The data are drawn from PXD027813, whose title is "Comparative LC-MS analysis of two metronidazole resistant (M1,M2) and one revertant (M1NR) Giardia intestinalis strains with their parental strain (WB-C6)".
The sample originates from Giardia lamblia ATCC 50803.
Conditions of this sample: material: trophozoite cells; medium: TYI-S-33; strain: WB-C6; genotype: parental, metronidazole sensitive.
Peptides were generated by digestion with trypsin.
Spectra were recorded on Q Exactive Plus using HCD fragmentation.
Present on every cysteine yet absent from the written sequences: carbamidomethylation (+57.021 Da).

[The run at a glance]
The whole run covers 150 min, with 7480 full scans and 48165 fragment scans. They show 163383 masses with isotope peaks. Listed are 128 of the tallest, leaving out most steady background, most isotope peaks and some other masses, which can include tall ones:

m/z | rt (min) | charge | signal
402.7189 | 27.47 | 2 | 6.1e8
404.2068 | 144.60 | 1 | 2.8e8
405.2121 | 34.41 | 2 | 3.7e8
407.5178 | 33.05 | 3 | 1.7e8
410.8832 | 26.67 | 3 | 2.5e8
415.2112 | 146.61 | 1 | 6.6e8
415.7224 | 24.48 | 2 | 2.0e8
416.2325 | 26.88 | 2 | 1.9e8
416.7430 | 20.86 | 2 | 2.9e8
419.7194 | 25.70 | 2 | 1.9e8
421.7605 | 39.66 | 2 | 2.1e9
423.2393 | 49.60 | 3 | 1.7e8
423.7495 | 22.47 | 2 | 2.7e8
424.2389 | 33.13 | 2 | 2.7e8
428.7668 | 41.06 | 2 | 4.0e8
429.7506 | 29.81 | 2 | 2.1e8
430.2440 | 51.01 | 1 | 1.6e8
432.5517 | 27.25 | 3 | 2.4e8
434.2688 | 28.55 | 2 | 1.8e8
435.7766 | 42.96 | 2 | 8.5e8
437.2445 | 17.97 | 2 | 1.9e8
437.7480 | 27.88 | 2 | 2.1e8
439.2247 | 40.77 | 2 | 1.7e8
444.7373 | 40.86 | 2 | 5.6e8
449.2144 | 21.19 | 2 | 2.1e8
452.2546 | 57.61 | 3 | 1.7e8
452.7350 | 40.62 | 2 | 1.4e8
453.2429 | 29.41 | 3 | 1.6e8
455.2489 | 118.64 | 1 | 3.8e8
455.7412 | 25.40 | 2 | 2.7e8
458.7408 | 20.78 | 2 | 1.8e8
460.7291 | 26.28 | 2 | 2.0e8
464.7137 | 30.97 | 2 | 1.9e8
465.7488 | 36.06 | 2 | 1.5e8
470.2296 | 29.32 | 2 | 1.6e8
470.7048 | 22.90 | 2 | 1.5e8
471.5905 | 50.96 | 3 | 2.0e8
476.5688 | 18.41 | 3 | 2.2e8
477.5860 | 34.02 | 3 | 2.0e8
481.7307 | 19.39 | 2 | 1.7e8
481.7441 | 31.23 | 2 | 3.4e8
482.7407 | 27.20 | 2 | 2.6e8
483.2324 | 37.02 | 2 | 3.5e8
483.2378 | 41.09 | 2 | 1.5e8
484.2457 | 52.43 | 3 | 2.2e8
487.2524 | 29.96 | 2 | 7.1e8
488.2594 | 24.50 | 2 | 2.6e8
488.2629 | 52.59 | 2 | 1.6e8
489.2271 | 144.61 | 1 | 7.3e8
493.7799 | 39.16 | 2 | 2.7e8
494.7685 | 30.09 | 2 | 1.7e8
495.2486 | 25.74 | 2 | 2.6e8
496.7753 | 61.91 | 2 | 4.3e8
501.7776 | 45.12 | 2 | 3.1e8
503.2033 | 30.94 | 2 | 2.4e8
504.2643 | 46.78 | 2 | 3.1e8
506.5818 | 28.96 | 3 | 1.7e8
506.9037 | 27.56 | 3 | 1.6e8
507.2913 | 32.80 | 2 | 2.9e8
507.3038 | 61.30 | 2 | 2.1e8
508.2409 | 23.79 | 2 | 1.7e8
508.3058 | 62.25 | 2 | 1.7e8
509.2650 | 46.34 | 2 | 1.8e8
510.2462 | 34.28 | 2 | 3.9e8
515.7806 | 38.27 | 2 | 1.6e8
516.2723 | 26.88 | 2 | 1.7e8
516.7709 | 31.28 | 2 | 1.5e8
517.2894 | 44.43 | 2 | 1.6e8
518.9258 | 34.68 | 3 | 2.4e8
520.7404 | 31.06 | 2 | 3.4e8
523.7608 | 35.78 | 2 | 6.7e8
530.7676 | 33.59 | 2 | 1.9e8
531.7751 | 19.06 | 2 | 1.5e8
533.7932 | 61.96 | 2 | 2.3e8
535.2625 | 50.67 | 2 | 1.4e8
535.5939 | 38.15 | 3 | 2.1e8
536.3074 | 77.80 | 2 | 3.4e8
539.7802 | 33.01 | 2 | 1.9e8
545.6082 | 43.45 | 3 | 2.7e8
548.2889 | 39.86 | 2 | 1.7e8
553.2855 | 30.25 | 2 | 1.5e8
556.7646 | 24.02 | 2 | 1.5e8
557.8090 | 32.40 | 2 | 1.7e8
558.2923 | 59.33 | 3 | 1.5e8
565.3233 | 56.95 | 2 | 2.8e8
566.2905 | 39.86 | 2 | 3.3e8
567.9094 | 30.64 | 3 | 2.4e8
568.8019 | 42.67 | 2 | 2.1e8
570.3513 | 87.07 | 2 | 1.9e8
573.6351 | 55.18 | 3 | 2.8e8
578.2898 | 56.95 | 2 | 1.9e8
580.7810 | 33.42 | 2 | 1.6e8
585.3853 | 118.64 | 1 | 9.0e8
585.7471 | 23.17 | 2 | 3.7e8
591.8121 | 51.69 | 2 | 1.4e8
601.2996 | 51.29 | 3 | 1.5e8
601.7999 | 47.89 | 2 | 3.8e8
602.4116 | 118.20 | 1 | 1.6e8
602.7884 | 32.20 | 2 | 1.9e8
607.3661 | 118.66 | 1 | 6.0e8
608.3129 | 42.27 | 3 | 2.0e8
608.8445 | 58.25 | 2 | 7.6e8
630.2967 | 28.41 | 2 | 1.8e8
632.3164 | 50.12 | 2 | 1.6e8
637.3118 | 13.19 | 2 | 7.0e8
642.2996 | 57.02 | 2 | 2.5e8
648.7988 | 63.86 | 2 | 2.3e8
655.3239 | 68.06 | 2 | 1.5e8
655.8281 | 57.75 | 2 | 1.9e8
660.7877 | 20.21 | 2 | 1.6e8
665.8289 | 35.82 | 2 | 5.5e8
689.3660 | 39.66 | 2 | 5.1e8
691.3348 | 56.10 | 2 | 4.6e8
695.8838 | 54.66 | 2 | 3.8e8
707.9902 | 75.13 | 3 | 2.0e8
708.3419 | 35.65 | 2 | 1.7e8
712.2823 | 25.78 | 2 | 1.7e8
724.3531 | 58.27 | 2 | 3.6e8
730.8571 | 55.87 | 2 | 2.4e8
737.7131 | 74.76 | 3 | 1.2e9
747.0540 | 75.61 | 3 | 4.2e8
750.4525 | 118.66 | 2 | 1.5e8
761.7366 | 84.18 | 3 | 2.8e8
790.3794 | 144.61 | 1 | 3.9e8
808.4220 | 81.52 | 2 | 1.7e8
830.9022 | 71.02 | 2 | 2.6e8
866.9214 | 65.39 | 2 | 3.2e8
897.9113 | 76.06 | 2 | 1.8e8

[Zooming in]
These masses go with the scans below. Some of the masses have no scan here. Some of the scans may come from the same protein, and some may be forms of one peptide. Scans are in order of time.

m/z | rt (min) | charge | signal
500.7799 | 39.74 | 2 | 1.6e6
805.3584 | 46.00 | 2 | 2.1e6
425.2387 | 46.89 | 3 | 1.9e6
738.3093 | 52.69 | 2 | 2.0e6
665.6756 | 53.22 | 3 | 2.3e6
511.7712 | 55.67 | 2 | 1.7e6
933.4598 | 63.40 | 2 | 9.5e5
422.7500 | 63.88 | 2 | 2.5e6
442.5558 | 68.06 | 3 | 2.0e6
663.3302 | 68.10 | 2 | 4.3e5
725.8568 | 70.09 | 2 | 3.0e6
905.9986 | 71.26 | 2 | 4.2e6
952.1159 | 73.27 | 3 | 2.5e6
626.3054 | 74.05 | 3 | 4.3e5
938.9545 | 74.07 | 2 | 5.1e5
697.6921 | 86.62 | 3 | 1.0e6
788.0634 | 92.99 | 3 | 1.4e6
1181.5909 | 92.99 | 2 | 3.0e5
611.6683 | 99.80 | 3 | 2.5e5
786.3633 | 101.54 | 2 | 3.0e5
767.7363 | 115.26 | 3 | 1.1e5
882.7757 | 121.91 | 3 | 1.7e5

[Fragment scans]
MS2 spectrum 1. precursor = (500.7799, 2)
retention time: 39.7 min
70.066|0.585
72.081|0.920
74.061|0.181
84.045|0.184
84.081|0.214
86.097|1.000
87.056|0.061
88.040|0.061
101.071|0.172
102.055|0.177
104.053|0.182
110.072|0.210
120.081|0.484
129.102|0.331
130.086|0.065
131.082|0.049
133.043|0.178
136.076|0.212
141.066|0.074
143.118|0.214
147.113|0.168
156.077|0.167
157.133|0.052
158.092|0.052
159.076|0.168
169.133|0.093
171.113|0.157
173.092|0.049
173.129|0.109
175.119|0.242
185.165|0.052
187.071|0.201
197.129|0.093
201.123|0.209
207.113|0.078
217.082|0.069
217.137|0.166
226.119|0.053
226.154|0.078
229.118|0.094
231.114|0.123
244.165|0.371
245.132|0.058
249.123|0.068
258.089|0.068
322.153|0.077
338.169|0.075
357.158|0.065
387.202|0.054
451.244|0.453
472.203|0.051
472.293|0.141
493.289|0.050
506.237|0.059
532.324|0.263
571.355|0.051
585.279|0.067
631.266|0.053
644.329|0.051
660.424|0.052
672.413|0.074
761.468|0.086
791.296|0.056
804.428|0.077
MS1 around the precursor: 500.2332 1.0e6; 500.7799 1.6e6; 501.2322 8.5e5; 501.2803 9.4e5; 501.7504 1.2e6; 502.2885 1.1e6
Assigned peaks: {"imm P": 70.07, "imm V": 72.08, "imm T": 74.06, "imm K-NH3": 84.08, "imm L/I": 86.10, "y1-H2O": 129.10, "y1-NH3": 130.09, "imm C(cam)": 133.04, "y1": 147.11, "a2": 169.13, "b2": 197.13, "y2-H2O": 226.15, "y2": 244.17, "b3": 357.16, "y8 2+": 451.24, "y7": 804.43}
Candidate: VPCVSTIPK - 65%
Source protein: Homing endonuclease (GL50803_004149, A8BML4), if the peptide is right

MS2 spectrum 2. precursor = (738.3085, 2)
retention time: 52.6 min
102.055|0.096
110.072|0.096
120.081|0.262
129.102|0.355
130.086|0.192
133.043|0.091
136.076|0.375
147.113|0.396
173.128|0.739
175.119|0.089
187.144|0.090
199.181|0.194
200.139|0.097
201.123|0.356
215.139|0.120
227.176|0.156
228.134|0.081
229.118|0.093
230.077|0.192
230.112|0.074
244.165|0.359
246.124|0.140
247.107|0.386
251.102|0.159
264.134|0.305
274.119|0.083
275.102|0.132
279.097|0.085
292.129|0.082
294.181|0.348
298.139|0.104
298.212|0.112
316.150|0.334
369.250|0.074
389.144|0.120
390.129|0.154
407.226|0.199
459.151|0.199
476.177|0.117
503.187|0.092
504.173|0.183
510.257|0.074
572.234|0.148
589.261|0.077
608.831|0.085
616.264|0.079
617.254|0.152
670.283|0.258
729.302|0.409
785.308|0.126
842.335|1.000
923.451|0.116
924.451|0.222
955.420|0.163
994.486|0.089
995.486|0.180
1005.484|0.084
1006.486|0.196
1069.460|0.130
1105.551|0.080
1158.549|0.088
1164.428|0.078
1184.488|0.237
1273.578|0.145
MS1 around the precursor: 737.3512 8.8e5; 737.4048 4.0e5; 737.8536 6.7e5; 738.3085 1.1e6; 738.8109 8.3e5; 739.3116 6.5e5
Assigned peaks: {"imm E": 102.06, "imm F": 120.08, "y1-H2O": 129.10, "y1-NH3": 130.09, "imm C(cam)": 133.04, "imm Y": 136.08, "y1": 147.11, "NI-CO internal": 200.14, "NI internal": 228.13, "DN internal": 230.08, "YD-CO internal": 251.10, "a2": 264.13, "b2-H2O": 274.12, "b2-NH3": 275.10, "YD internal": 279.10, "b2": 292.13, "y2": 294.18, "b3-H2O": 389.14, "b3-NH3": 390.13, "b4-H2O": 503.19, "b4-NH3": 504.17, "y4": 510.26, "b5-NH3": 617.25, "y5": 670.28, "precursor-H2O 2+": 729.30, "y6": 785.31, "y7": 842.34, "y8": 955.42, "y9": 1069.46, "b10-H2O": 1164.43, "y10": 1184.49}
Candidate: QYDNIGDCSEFK - 99%
Source protein: Uncharacterized protein (GL50803_007207, A8BBV1)
Likely also present: SLDYASNESVYPK (2+), giving b2 201.12, y2 244.17, b3 316.15, y3 407.23, y8 923.45, y9 994.49

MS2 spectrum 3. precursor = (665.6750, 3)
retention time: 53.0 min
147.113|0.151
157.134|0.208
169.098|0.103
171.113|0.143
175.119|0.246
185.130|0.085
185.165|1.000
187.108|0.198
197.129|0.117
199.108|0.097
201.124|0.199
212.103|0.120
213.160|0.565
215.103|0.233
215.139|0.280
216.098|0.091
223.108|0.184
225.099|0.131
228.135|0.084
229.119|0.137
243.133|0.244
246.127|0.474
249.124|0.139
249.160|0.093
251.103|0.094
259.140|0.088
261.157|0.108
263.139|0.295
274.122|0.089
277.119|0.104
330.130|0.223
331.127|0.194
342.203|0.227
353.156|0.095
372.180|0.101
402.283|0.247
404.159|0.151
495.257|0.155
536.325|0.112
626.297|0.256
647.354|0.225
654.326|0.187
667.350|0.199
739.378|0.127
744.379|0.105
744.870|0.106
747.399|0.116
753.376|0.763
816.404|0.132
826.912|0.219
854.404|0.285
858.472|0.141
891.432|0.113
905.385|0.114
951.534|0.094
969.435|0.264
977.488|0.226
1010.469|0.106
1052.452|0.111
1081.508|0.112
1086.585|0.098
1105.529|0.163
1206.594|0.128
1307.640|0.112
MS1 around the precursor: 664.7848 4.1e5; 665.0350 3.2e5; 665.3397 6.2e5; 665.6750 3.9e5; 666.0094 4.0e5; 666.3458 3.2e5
Assigned peaks: {"y1": 147.11, "a2": 185.17, "b2": 213.16, "b3": 342.20, "y3": 402.28, "y11 2+": 654.33, "y13-NH3 2+": 744.87, "y6": 747.40, "y13 2+": 753.38, "y14 2+": 826.91, "y15 2+": 891.43, "y8": 977.49, "y10": 1206.59, "y11": 1307.64}
Candidate: LVEFPTTTQTETEDVRK at M+1 - 99%
Source protein: Uncharacterized protein (GL50803_007207, A8BBV1)

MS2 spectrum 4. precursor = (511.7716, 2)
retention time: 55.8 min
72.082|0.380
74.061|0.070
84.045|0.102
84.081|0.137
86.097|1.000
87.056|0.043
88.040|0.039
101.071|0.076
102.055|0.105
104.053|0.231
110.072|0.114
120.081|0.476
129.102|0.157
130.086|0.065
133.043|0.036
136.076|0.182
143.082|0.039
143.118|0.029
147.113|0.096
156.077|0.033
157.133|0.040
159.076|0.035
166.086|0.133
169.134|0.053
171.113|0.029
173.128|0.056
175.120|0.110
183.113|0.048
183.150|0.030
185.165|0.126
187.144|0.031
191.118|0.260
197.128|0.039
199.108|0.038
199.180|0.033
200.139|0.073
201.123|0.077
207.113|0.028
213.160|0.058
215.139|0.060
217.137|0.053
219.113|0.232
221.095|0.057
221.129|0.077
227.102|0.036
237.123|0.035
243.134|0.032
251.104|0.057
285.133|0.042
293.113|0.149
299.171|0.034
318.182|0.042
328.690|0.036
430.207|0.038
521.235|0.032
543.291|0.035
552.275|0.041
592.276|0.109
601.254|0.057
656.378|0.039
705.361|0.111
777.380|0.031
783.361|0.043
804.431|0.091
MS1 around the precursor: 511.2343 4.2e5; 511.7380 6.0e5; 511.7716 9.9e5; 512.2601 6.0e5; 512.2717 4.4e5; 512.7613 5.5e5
Assigned peaks: {"imm V": 72.08, "imm E-H2O": 84.05, "imm K-NH3": 84.08, "imm L/I": 86.10, "imm N": 87.06, "imm E": 102.06, "imm M": 104.05, "imm F": 120.08, "y1-H2O": 129.10, "y1-NH3": 130.09, "y1": 147.11, "VI-CO internal": 185.17, "a2": 191.12, "VI internal": 213.16, "b2": 219.11, "IAN internal": 299.17, "b3": 318.18, "y4": 521.24, "y5": 592.28, "y6": 705.36, "y7": 804.43}
Candidate: AFVIANMEK - 99%
Source protein: Uncharacterized protein (GL50803_007207, A8BBV1)

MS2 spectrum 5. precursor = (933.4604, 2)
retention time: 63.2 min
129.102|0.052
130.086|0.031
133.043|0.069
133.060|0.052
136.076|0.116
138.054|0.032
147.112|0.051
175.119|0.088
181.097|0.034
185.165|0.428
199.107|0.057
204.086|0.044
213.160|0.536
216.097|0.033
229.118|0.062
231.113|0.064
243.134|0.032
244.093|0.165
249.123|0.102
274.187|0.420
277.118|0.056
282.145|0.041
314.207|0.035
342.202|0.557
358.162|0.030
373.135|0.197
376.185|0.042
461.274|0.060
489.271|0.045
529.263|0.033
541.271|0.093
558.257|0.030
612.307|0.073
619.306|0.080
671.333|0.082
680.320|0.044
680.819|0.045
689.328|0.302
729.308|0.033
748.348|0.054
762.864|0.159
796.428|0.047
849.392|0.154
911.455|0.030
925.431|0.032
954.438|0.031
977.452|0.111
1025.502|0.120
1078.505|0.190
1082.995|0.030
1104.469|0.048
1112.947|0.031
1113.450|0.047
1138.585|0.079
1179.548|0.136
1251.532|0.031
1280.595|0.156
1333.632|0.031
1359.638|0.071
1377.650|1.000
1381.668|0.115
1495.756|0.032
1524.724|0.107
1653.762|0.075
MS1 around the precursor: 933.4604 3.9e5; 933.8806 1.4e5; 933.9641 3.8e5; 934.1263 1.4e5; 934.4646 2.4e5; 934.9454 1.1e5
Assigned peaks: {"y1": 175.12, "PT-H2O internal": 181.10, "a2": 185.17, "PT internal": 199.11, "b2": 213.16, "VE internal": 229.12, "EF-CO internal": 249.12, "y2": 274.19, "EF internal": 277.12, "a3": 314.21, "b3": 342.20, "VEF internal": 376.19, "a4": 461.27, "b4": 489.27, "PTTTQ internal": 529.26, "y5": 619.31, "y12-H2O 2+": 680.32, "y12-NH3 2+": 680.82, "y12 2+": 689.33, "y6": 748.35, "y13 2+": 762.86, "y7": 849.39, "y8": 977.45, "y9": 1078.51, "y10": 1179.55, "y11": 1280.60, "y12-H2O": 1359.64, "y12": 1377.65, "y13": 1524.72, "y14": 1653.76}
Candidate: LVEFPTTTQTETEDVR - 99%
Source protein: Uncharacterized protein (GL50803_007207, A8BBV1)
Likely also present: DQEIDQLNDALAHQEK (2+), giving y1 147.11, b2 244.09, b3 373.14, y4 541.27, y5 612.31, b6 729.31, y7 796.43, y8 911.46, y9 1025.50, y10 1138.59, y12 1381.67

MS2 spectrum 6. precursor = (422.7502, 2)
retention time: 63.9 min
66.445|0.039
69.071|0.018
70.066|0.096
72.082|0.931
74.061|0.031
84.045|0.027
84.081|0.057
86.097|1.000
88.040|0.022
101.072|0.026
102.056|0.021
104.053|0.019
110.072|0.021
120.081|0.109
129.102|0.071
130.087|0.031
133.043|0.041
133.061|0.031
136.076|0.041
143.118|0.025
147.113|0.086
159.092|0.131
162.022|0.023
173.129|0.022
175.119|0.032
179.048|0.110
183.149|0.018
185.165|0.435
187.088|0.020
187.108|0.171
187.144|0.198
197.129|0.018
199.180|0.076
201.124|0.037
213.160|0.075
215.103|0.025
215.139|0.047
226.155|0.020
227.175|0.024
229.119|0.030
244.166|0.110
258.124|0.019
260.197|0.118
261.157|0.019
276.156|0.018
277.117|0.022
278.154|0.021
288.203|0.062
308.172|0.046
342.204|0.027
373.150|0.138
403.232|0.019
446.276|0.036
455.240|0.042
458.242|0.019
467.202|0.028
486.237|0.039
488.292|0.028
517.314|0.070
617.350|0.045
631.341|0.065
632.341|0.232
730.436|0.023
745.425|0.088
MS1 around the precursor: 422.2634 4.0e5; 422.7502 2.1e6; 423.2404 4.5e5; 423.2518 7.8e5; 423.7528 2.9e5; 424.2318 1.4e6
Assigned peaks: {"imm V": 72.08, "imm K-NH3": 84.08, "imm L/I": 86.10, "imm D": 88.04, "y1-H2O": 129.10, "y1-NH3": 130.09, "y1": 147.11, "imm W": 159.09, "a2": 185.17, "LD-CO internal": 201.12, "b2": 213.16, "LD internal": 229.12, "AW internal": 258.12, "y2": 260.20, "DAW internal": 373.15, "y3": 446.28, "LDAW internal": 486.24, "y4": 517.31, "y5": 632.34, "y6": 745.43}
Candidate: VLDAWLK - 99%
Source protein: Uncharacterized protein (GL50803_007207, A8BBV1)

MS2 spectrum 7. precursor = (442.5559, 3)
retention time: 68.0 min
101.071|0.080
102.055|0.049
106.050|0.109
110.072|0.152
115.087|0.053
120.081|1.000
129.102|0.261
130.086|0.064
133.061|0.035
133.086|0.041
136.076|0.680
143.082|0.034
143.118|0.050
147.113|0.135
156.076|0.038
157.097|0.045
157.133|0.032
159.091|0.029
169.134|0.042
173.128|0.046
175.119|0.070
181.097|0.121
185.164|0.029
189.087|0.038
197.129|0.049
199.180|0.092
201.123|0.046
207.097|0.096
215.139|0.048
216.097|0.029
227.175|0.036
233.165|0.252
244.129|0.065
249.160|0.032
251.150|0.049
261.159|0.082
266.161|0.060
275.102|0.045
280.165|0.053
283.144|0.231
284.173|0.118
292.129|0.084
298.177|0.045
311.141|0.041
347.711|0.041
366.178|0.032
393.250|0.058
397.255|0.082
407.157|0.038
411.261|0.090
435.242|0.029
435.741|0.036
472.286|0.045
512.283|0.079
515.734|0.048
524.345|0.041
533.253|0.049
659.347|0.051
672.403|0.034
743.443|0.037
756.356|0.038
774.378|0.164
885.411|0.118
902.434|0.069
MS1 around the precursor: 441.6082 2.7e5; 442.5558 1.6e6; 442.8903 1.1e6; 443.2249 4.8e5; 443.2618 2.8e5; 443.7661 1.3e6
Assigned peaks: {"imm Q": 101.07, "imm H": 110.07, "imm F": 120.08, "y1-H2O": 129.10, "y1-NH3": 130.09, "imm Y": 136.08, "y1": 147.11, "a2": 233.17, "LH internal": 251.15, "b2": 261.16, "y2-H2O": 266.16, "FY-CO internal": 283.14, "y2": 284.17, "YQ internal": 292.13, "FY internal": 311.14, "DLH internal": 366.18, "y3": 397.26, "YQD internal": 407.16, "y4": 512.28, "y8 2+": 533.25, "y5": 659.35, "y6": 774.38, "y7-NH3": 885.41, "y7": 902.43}
Candidate: LFYQDFDLHK - 99%
Source protein: Uncharacterized protein (GL50803_007207, A8BBV1)

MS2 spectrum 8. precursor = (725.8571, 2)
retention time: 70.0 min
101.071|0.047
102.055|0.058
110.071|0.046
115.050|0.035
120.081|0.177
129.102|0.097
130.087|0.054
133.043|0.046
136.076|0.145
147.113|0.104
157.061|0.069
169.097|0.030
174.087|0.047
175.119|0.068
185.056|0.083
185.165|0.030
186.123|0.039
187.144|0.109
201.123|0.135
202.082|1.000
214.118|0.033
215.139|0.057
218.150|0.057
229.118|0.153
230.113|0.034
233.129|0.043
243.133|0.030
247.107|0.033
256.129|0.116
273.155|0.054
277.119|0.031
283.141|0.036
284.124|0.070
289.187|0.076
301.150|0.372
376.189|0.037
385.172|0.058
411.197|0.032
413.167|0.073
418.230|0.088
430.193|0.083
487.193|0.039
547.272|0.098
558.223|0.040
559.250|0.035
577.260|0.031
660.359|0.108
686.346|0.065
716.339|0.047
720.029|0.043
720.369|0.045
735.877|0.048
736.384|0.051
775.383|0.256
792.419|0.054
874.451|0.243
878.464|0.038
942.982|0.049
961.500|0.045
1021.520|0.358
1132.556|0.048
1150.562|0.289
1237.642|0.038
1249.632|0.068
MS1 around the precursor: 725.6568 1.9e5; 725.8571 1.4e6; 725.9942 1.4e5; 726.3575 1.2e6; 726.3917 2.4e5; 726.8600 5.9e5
Assigned peaks: {"imm E": 102.06, "imm F": 120.08, "y1-H2O": 129.10, "y1-NH3": 130.09, "y1": 147.11, "a2": 174.09, "b2-NH3": 185.06, "NV-CO internal": 186.12, "y2-NH3": 201.12, "b2": 202.08, "NV internal": 214.12, "IE-CO internal": 215.14, "y2": 218.15, "VE internal": 229.12, "IE internal": 243.13, "a3": 273.16, "EF internal": 277.12, "b3-H2O": 283.14, "b3-NH3": 284.12, "y3": 289.19, "b3": 301.15, "VEF internal": 376.19, "b4-NH3": 413.17, "y4": 418.23, "b4": 430.19, "y5": 547.27, "b5-H2O": 559.25, "b5": 577.26, "y6": 660.36, "y7": 775.38, "y8": 874.45, "y9": 1021.52, "y10-H2O": 1132.56, "y10": 1150.56, "y11": 1249.63}
Candidate: SNVEFVDIEEAAK - 99%
Source protein: Uncharacterized protein (GL50803_007207, A8BBV1)

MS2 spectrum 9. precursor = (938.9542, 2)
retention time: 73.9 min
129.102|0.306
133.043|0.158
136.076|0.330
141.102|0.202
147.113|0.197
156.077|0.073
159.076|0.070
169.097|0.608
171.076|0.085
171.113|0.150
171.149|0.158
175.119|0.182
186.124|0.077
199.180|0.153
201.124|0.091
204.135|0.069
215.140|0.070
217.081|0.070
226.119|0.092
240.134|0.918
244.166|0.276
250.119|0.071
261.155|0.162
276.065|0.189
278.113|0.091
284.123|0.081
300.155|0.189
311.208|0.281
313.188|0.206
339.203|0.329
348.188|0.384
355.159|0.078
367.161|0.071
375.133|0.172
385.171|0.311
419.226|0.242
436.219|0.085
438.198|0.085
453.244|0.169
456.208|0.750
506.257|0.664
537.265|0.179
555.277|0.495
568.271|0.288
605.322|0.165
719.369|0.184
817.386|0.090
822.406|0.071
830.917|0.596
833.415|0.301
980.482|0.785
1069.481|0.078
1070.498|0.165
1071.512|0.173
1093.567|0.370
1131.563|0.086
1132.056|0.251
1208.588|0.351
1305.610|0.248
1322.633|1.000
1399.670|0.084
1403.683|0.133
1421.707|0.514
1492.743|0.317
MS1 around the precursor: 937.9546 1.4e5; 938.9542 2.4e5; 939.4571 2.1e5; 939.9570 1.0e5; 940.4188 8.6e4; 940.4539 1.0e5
Assigned peaks: {"y1-H2O": 129.10, "PA-CO internal": 141.10, "y1": 147.11, "SA internal": 159.08, "PA internal": 169.10, "AV internal": 171.11, "b2": 217.08, "PAA internal": 240.13, "y2": 261.16, "DPA internal": 284.12, "PAAV internal": 339.20, "y3": 348.19, "DPAA internal": 355.16, "b4-H2O": 367.16, "b4": 385.17, "y4": 419.23, "b5-H2O": 438.20, "PAAVN internal": 453.24, "b5": 456.21, "y5": 506.26, "b6-H2O": 537.27, "b6": 555.28, "PAAVND internal": 568.27, "y6": 605.32, "y7": 719.37, "y16-NH3 2+": 822.41, "y16 2+": 830.92, "y8": 833.42, "y9": 980.48, "y10": 1093.57, "y11": 1208.59, "y12-NH3": 1305.61, "y12": 1322.63, "y13-H2O": 1403.68, "y13": 1421.71, "y14": 1492.74}
Candidate: TDPAAVNDIFNNVSASNK - 99%
Source protein: Uncharacterized protein (GL50803_007207, A8BBV1)

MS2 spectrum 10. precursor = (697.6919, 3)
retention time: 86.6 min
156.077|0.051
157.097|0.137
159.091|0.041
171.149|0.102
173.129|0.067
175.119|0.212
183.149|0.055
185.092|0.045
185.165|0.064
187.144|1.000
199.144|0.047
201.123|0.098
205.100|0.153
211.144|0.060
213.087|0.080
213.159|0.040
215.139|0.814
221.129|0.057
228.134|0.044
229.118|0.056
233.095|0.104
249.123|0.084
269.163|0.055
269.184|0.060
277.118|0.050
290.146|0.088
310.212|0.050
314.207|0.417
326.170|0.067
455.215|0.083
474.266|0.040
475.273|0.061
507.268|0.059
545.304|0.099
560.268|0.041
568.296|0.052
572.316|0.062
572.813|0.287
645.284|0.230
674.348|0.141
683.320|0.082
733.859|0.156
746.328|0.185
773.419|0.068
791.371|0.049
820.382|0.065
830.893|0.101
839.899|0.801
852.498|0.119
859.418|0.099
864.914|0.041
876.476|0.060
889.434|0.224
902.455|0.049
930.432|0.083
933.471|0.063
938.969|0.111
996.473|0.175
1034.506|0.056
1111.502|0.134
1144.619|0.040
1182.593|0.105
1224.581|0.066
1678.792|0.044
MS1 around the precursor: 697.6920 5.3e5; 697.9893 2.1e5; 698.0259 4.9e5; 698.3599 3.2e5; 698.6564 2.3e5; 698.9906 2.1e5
Assigned peaks: {"VV-CO internal": 171.15, "y1": 175.12, "PD-CO internal": 185.09, "LV-CO internal": 185.17, "a2": 187.14, "VV internal": 199.14, "DL-CO internal": 201.12, "PD internal": 213.09, "LV internal": 213.16, "b2": 215.14, "DL internal": 229.12, "y2": 290.15, "b3": 314.21, "PDL internal": 326.17, "PDLE internal": 455.22, "PDLEL internal": 568.30, "y5": 645.28, "PDLELD internal": 683.32, "y12 2+": 733.86, "y6": 746.33, "y13 2+": 791.37, "y14-H2O 2+": 830.89, "y14 2+": 839.90, "y7": 859.42, "y15 2+": 889.43, "y16 2+": 938.97, "y8": 996.47, "y9": 1111.50, "y10": 1224.58, "y14": 1678.79}
Candidate: TLVVPDLELDHLTPEEDR - 99%
Source protein: Uncharacterized protein (GL50803_007207, A8BBV1)

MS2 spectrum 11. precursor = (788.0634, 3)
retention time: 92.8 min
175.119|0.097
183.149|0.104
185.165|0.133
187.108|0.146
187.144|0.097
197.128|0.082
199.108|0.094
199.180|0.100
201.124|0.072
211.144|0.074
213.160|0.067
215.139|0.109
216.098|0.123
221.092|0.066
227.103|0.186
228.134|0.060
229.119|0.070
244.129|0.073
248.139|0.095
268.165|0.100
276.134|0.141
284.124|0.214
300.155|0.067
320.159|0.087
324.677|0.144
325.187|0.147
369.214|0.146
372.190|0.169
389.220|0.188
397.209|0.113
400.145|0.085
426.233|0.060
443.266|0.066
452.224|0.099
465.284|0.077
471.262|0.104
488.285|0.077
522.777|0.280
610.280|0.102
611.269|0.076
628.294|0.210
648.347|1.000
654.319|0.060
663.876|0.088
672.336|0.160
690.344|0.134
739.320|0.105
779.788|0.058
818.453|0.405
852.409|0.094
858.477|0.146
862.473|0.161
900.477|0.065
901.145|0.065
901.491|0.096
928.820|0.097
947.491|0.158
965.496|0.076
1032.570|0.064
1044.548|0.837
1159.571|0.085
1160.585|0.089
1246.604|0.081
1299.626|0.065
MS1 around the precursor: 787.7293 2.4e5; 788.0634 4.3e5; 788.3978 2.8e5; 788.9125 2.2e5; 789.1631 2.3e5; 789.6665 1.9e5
Assigned peaks: {"y1": 175.12, "PL-CO internal": 183.15, "LV-CO internal": 185.17, "VS internal": 187.11, "PV internal": 197.13, "PE-CO internal": 199.11, "PL internal": 211.14, "LV internal": 213.16, "NT internal": 216.10, "PE internal": 227.10, "LN internal": 228.13, "a2": 248.14, "GLP internal": 268.17, "b2": 276.13, "PEG internal": 284.12, "EGL internal": 300.16, "y5 2+": 324.68, "PLN internal": 325.19, "b3-NH3": 372.19, "b3": 389.22, "PEGL internal": 397.21, "PLNT internal": 426.23, "y3": 452.22, "b4-NH3": 471.26, "b4": 488.29, "y9 2+": 522.78, "PLNTSD internal": 628.29, "y5": 648.35, "b6-H2O": 672.34, "b6": 690.34, "y7": 818.45, "b8": 900.48, "y8": 947.49, "y9": 1044.55, "y10": 1159.57, "y10 13C": 1160.59, "y11": 1246.60, "b12-H2O": 1299.63}
Candidate: QFLVSDPLNTSDPEGLPVNYR at M+1 - 99%
Source protein: Uncharacterized protein (GL50803_007207, A8BBV1)

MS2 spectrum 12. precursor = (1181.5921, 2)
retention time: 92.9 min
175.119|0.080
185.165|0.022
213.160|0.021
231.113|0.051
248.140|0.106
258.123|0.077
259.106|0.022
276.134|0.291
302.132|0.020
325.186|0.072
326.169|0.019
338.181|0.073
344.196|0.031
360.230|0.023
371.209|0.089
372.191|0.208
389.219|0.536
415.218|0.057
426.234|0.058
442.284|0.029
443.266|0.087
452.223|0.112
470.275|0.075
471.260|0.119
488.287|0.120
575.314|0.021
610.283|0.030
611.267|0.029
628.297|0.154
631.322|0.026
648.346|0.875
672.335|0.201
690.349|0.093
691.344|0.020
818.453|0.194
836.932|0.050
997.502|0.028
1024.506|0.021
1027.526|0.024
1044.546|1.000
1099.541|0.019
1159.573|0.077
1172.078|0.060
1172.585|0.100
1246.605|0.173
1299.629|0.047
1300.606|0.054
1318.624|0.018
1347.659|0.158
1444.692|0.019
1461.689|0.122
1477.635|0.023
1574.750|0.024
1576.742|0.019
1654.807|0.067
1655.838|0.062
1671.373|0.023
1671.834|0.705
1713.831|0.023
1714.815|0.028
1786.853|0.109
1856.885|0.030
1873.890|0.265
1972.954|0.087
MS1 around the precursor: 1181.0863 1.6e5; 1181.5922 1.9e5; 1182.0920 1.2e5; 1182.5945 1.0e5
Assigned peaks: {"y1": 175.12, "LV-CO internal": 185.17, "LV internal": 213.16, "a2": 248.14, "b2-H2O": 258.12, "b2-NH3": 259.11, "b2": 276.13, "VSD internal": 302.13, "PLN internal": 325.19, "DPL internal": 326.17, "y2": 338.18, "FLV internal": 360.23, "b3-H2O": 371.21, "b3-NH3": 372.19, "b3": 389.22, "LVSD internal": 415.22, "PLNT internal": 426.23, "y3": 452.22, "b4-H2O": 470.28, "b4-NH3": 471.26, "b4": 488.29, "b5": 575.31, "PLNTSD internal": 628.30, "y5-NH3": 631.32, "y5": 648.35, "b6-H2O": 672.34, "b6": 690.35, "y7": 818.45, "b9-NH3": 997.50, "y9-NH3": 1027.53, "y9": 1044.55, "y10": 1159.57, "precursor-H2O 2+": 1172.08, "precursor-NH3 2+": 1172.59, "y11": 1246.61, "b12-H2O": 1299.63, "b12-NH3": 1300.61, "y12": 1347.66, "y13": 1461.69, "y15-NH3": 1654.81, "y15": 1671.83, "b16": 1713.83, "y16": 1786.85, "y17": 1873.89, "y18": 1972.95}
Candidate: QFLVSDPLNTSDPEGLPVNYR at M+1 - 99%
Source protein: Uncharacterized protein (GL50803_007207, A8BBV1)

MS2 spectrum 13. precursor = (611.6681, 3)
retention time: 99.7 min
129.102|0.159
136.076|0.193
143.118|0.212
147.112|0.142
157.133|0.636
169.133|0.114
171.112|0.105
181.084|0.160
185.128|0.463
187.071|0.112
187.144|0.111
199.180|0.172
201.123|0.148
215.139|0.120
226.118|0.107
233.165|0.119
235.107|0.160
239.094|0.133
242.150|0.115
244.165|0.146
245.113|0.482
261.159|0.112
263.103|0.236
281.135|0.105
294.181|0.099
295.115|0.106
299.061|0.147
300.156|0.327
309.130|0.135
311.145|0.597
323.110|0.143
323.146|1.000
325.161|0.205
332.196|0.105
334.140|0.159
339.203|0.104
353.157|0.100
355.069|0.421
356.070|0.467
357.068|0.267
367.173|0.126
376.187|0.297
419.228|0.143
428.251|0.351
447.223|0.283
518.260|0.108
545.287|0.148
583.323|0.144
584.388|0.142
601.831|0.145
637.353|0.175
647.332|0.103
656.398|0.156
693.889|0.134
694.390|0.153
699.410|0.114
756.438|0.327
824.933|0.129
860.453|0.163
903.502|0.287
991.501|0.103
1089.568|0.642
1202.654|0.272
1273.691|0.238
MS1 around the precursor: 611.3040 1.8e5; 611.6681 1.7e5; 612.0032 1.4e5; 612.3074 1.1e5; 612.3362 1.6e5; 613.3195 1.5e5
Assigned peaks: {"y1-H2O": 129.10, "y1": 147.11, "a2": 157.13, "b2": 185.13, "ALG internal": 242.15, "y2": 244.17, "b3": 300.16, "FLA internal": 332.20, "ADF internal": 334.14, "DFL internal": 376.19, "a4": 419.23, "b4": 447.22, "y10 2+": 545.29, "y5": 584.39, "y11 2+": 601.83, "y12 2+": 637.35, "y13 2+": 693.89, "y13 2+ 13C": 694.39, "y6": 699.41, "y7": 756.44, "y15 2+": 824.93, "y16 2+": 860.45, "y8": 903.50, "y10": 1089.57, "y11": 1202.65, "y12": 1273.69}
Candidate: IADFLALGEFGDALRPK - 99%
Source protein: Uncharacterized protein (GL50803_007207, A8BBV1)

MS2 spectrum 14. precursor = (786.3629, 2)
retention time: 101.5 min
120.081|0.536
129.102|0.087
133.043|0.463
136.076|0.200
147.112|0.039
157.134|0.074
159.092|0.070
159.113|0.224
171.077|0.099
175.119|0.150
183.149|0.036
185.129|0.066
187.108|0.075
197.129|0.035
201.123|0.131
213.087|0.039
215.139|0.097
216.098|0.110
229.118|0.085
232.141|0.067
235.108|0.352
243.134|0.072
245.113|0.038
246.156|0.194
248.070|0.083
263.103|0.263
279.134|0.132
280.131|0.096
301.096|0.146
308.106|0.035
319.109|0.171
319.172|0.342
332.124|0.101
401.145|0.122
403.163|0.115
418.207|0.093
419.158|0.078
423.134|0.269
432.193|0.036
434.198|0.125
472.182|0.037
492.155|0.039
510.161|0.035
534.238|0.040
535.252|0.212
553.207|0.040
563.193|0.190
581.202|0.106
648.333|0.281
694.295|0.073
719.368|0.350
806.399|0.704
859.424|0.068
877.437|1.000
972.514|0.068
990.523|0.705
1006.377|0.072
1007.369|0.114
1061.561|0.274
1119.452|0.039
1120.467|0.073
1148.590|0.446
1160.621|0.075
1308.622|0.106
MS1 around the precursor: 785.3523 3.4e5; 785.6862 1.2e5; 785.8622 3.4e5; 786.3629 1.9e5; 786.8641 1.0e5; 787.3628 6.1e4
Assigned peaks: {"imm F": 120.08, "imm C(cam)": 133.04, "AL-CO internal": 157.13, "y1": 175.12, "AL internal": 185.13, "LT-H2O internal": 197.13, "LT internal": 215.14, "y2": 232.14, "a2": 235.11, "CS internal": 248.07, "b2": 263.10, "CSA-H2O internal": 301.10, "FC internal": 308.11, "CSA internal": 319.11, "y3": 319.17, "b3": 423.13, "CSAL internal": 432.19, "y4": 434.20, "b4-H2O": 492.16, "b4": 510.16, "y5": 535.25, "a5": 553.21, "b5-H2O": 563.19, "b5": 581.20, "y6": 648.33, "y7": 719.37, "y8": 806.40, "y9-H2O": 859.42, "y9": 877.44, "y10-H2O": 972.51, "y10": 990.52, "y11": 1061.56, "y12": 1148.59, "y13": 1308.62}
Candidate: DFCSALASALTDSGR at M+1 - 99%
Source protein: Uncharacterized protein (GL50803_007207, A8BBV1)

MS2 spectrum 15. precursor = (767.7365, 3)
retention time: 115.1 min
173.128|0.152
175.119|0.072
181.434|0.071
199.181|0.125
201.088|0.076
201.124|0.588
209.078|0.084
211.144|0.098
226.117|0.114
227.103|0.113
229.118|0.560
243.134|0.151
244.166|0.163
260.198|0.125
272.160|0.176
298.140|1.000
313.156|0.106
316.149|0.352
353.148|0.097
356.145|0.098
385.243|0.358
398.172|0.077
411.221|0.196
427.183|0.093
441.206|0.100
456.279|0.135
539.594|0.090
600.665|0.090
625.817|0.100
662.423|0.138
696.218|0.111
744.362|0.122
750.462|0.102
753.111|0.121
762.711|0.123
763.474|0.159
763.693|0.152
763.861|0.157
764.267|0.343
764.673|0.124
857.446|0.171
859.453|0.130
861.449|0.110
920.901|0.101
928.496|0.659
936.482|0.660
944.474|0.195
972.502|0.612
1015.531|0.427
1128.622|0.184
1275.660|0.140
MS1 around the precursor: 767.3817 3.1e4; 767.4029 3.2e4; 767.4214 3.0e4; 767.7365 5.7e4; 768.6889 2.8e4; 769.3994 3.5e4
Assigned peaks: {"EA internal": 201.09, "a2": 201.12, "LP internal": 211.14, "PE internal": 227.10, "b2": 229.12, "IE internal": 243.13, "y2": 260.20, "b3-H2O": 298.14, "b3": 316.15, "PEE internal": 356.15, "b4-H2O": 411.22, "PEEA internal": 427.18, "y8": 928.50, "y17 2+": 936.48, "y9": 1015.53, "y10": 1128.62}
Candidate: DLSLPPDSSIFLSPEEAIELK at M+1 - 90%
Source protein: Uncharacterized protein (GL50803_007207, A8BBV1)

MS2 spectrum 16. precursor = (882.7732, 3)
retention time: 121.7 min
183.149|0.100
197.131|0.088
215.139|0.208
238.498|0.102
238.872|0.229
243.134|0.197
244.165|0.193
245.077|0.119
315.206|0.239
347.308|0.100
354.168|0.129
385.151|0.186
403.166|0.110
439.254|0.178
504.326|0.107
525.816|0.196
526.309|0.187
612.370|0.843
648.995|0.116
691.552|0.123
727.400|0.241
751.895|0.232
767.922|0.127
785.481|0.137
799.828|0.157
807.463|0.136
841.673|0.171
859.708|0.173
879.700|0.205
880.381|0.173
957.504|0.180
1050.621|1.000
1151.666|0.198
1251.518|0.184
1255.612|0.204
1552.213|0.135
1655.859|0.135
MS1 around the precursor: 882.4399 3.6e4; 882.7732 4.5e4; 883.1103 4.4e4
Assigned peaks: {"a2": 215.14, "b2": 243.13, "y2": 244.17, "DE internal": 245.08, "y3": 315.21, "b3-H2O": 385.15, "b3": 403.17, "PLLD internal": 439.25, "y10 2+": 525.82, "y6": 612.37, "y7": 727.40, "y10": 1050.62, "y11": 1151.67, "b10": 1251.52}
Candidate: EICYQDVVDELETPLLDPSLAPK at M+2 - 90%
Source protein: Uncharacterized protein (GL50803_007207, A8BBV1)

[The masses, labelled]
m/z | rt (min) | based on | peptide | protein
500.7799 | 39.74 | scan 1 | VPCVSTIPK (uncertain) | Homing endonuclease (A8BML4), if the peptide is right
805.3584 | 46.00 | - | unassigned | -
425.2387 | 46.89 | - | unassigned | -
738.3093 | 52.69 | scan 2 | QYDNIGDCSEFK | Uncharacterized protein (A8BBV1)
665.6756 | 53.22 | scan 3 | LVEFPTTTQTETEDVRK at M+1 | Uncharacterized protein (A8BBV1)
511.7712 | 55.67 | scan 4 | AFVIANMEK | Uncharacterized protein (A8BBV1)
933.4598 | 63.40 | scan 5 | LVEFPTTTQTETEDVR | Uncharacterized protein (A8BBV1)
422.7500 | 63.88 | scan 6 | VLDAWLK | Uncharacterized protein (A8BBV1)
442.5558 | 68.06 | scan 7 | LFYQDFDLHK | Uncharacterized protein (A8BBV1)
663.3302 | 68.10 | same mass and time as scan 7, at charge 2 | LFYQDFDLHK | Uncharacterized protein (A8BBV1)
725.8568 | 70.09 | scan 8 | SNVEFVDIEEAAK | Uncharacterized protein (A8BBV1)
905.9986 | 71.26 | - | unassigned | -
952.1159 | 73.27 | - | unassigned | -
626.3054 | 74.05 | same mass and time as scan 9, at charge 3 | TDPAAVNDIFNNVSASNK | Uncharacterized protein (A8BBV1)
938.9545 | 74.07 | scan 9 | TDPAAVNDIFNNVSASNK | Uncharacterized protein (A8BBV1)
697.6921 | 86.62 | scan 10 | TLVVPDLELDHLTPEEDR | Uncharacterized protein (A8BBV1)
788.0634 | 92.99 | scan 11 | QFLVSDPLNTSDPEGLPVNYR at M+1 | Uncharacterized protein (A8BBV1)
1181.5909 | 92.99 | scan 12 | QFLVSDPLNTSDPEGLPVNYR at M+1 | Uncharacterized protein (A8BBV1)
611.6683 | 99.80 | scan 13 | IADFLALGEFGDALRPK | Uncharacterized protein (A8BBV1)
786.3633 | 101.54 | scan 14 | DFCSALASALTDSGR at M+1 | Uncharacterized protein (A8BBV1)
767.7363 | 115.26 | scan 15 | DLSLPPDSSIFLSPEEAIELK at M+1 | Uncharacterized protein (A8BBV1)
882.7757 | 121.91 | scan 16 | EICYQDVVDELETPLLDPSLAPK at M+2 | Uncharacterized protein (A8BBV1)

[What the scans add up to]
- Scans 2, 3, 4, 5, 6, 7, 8, 9, 10, 11, 12, 13, 14, 15 and 16: 14 peptides of Uncharacterized protein (GL50803_007207, A8BBV1). These scans cover residues 73-95, 107-124, 146-155, 197-213, 278-284, 308-356, 585-601, 733-762, 869-877 and 914-934 of its 1058 residues.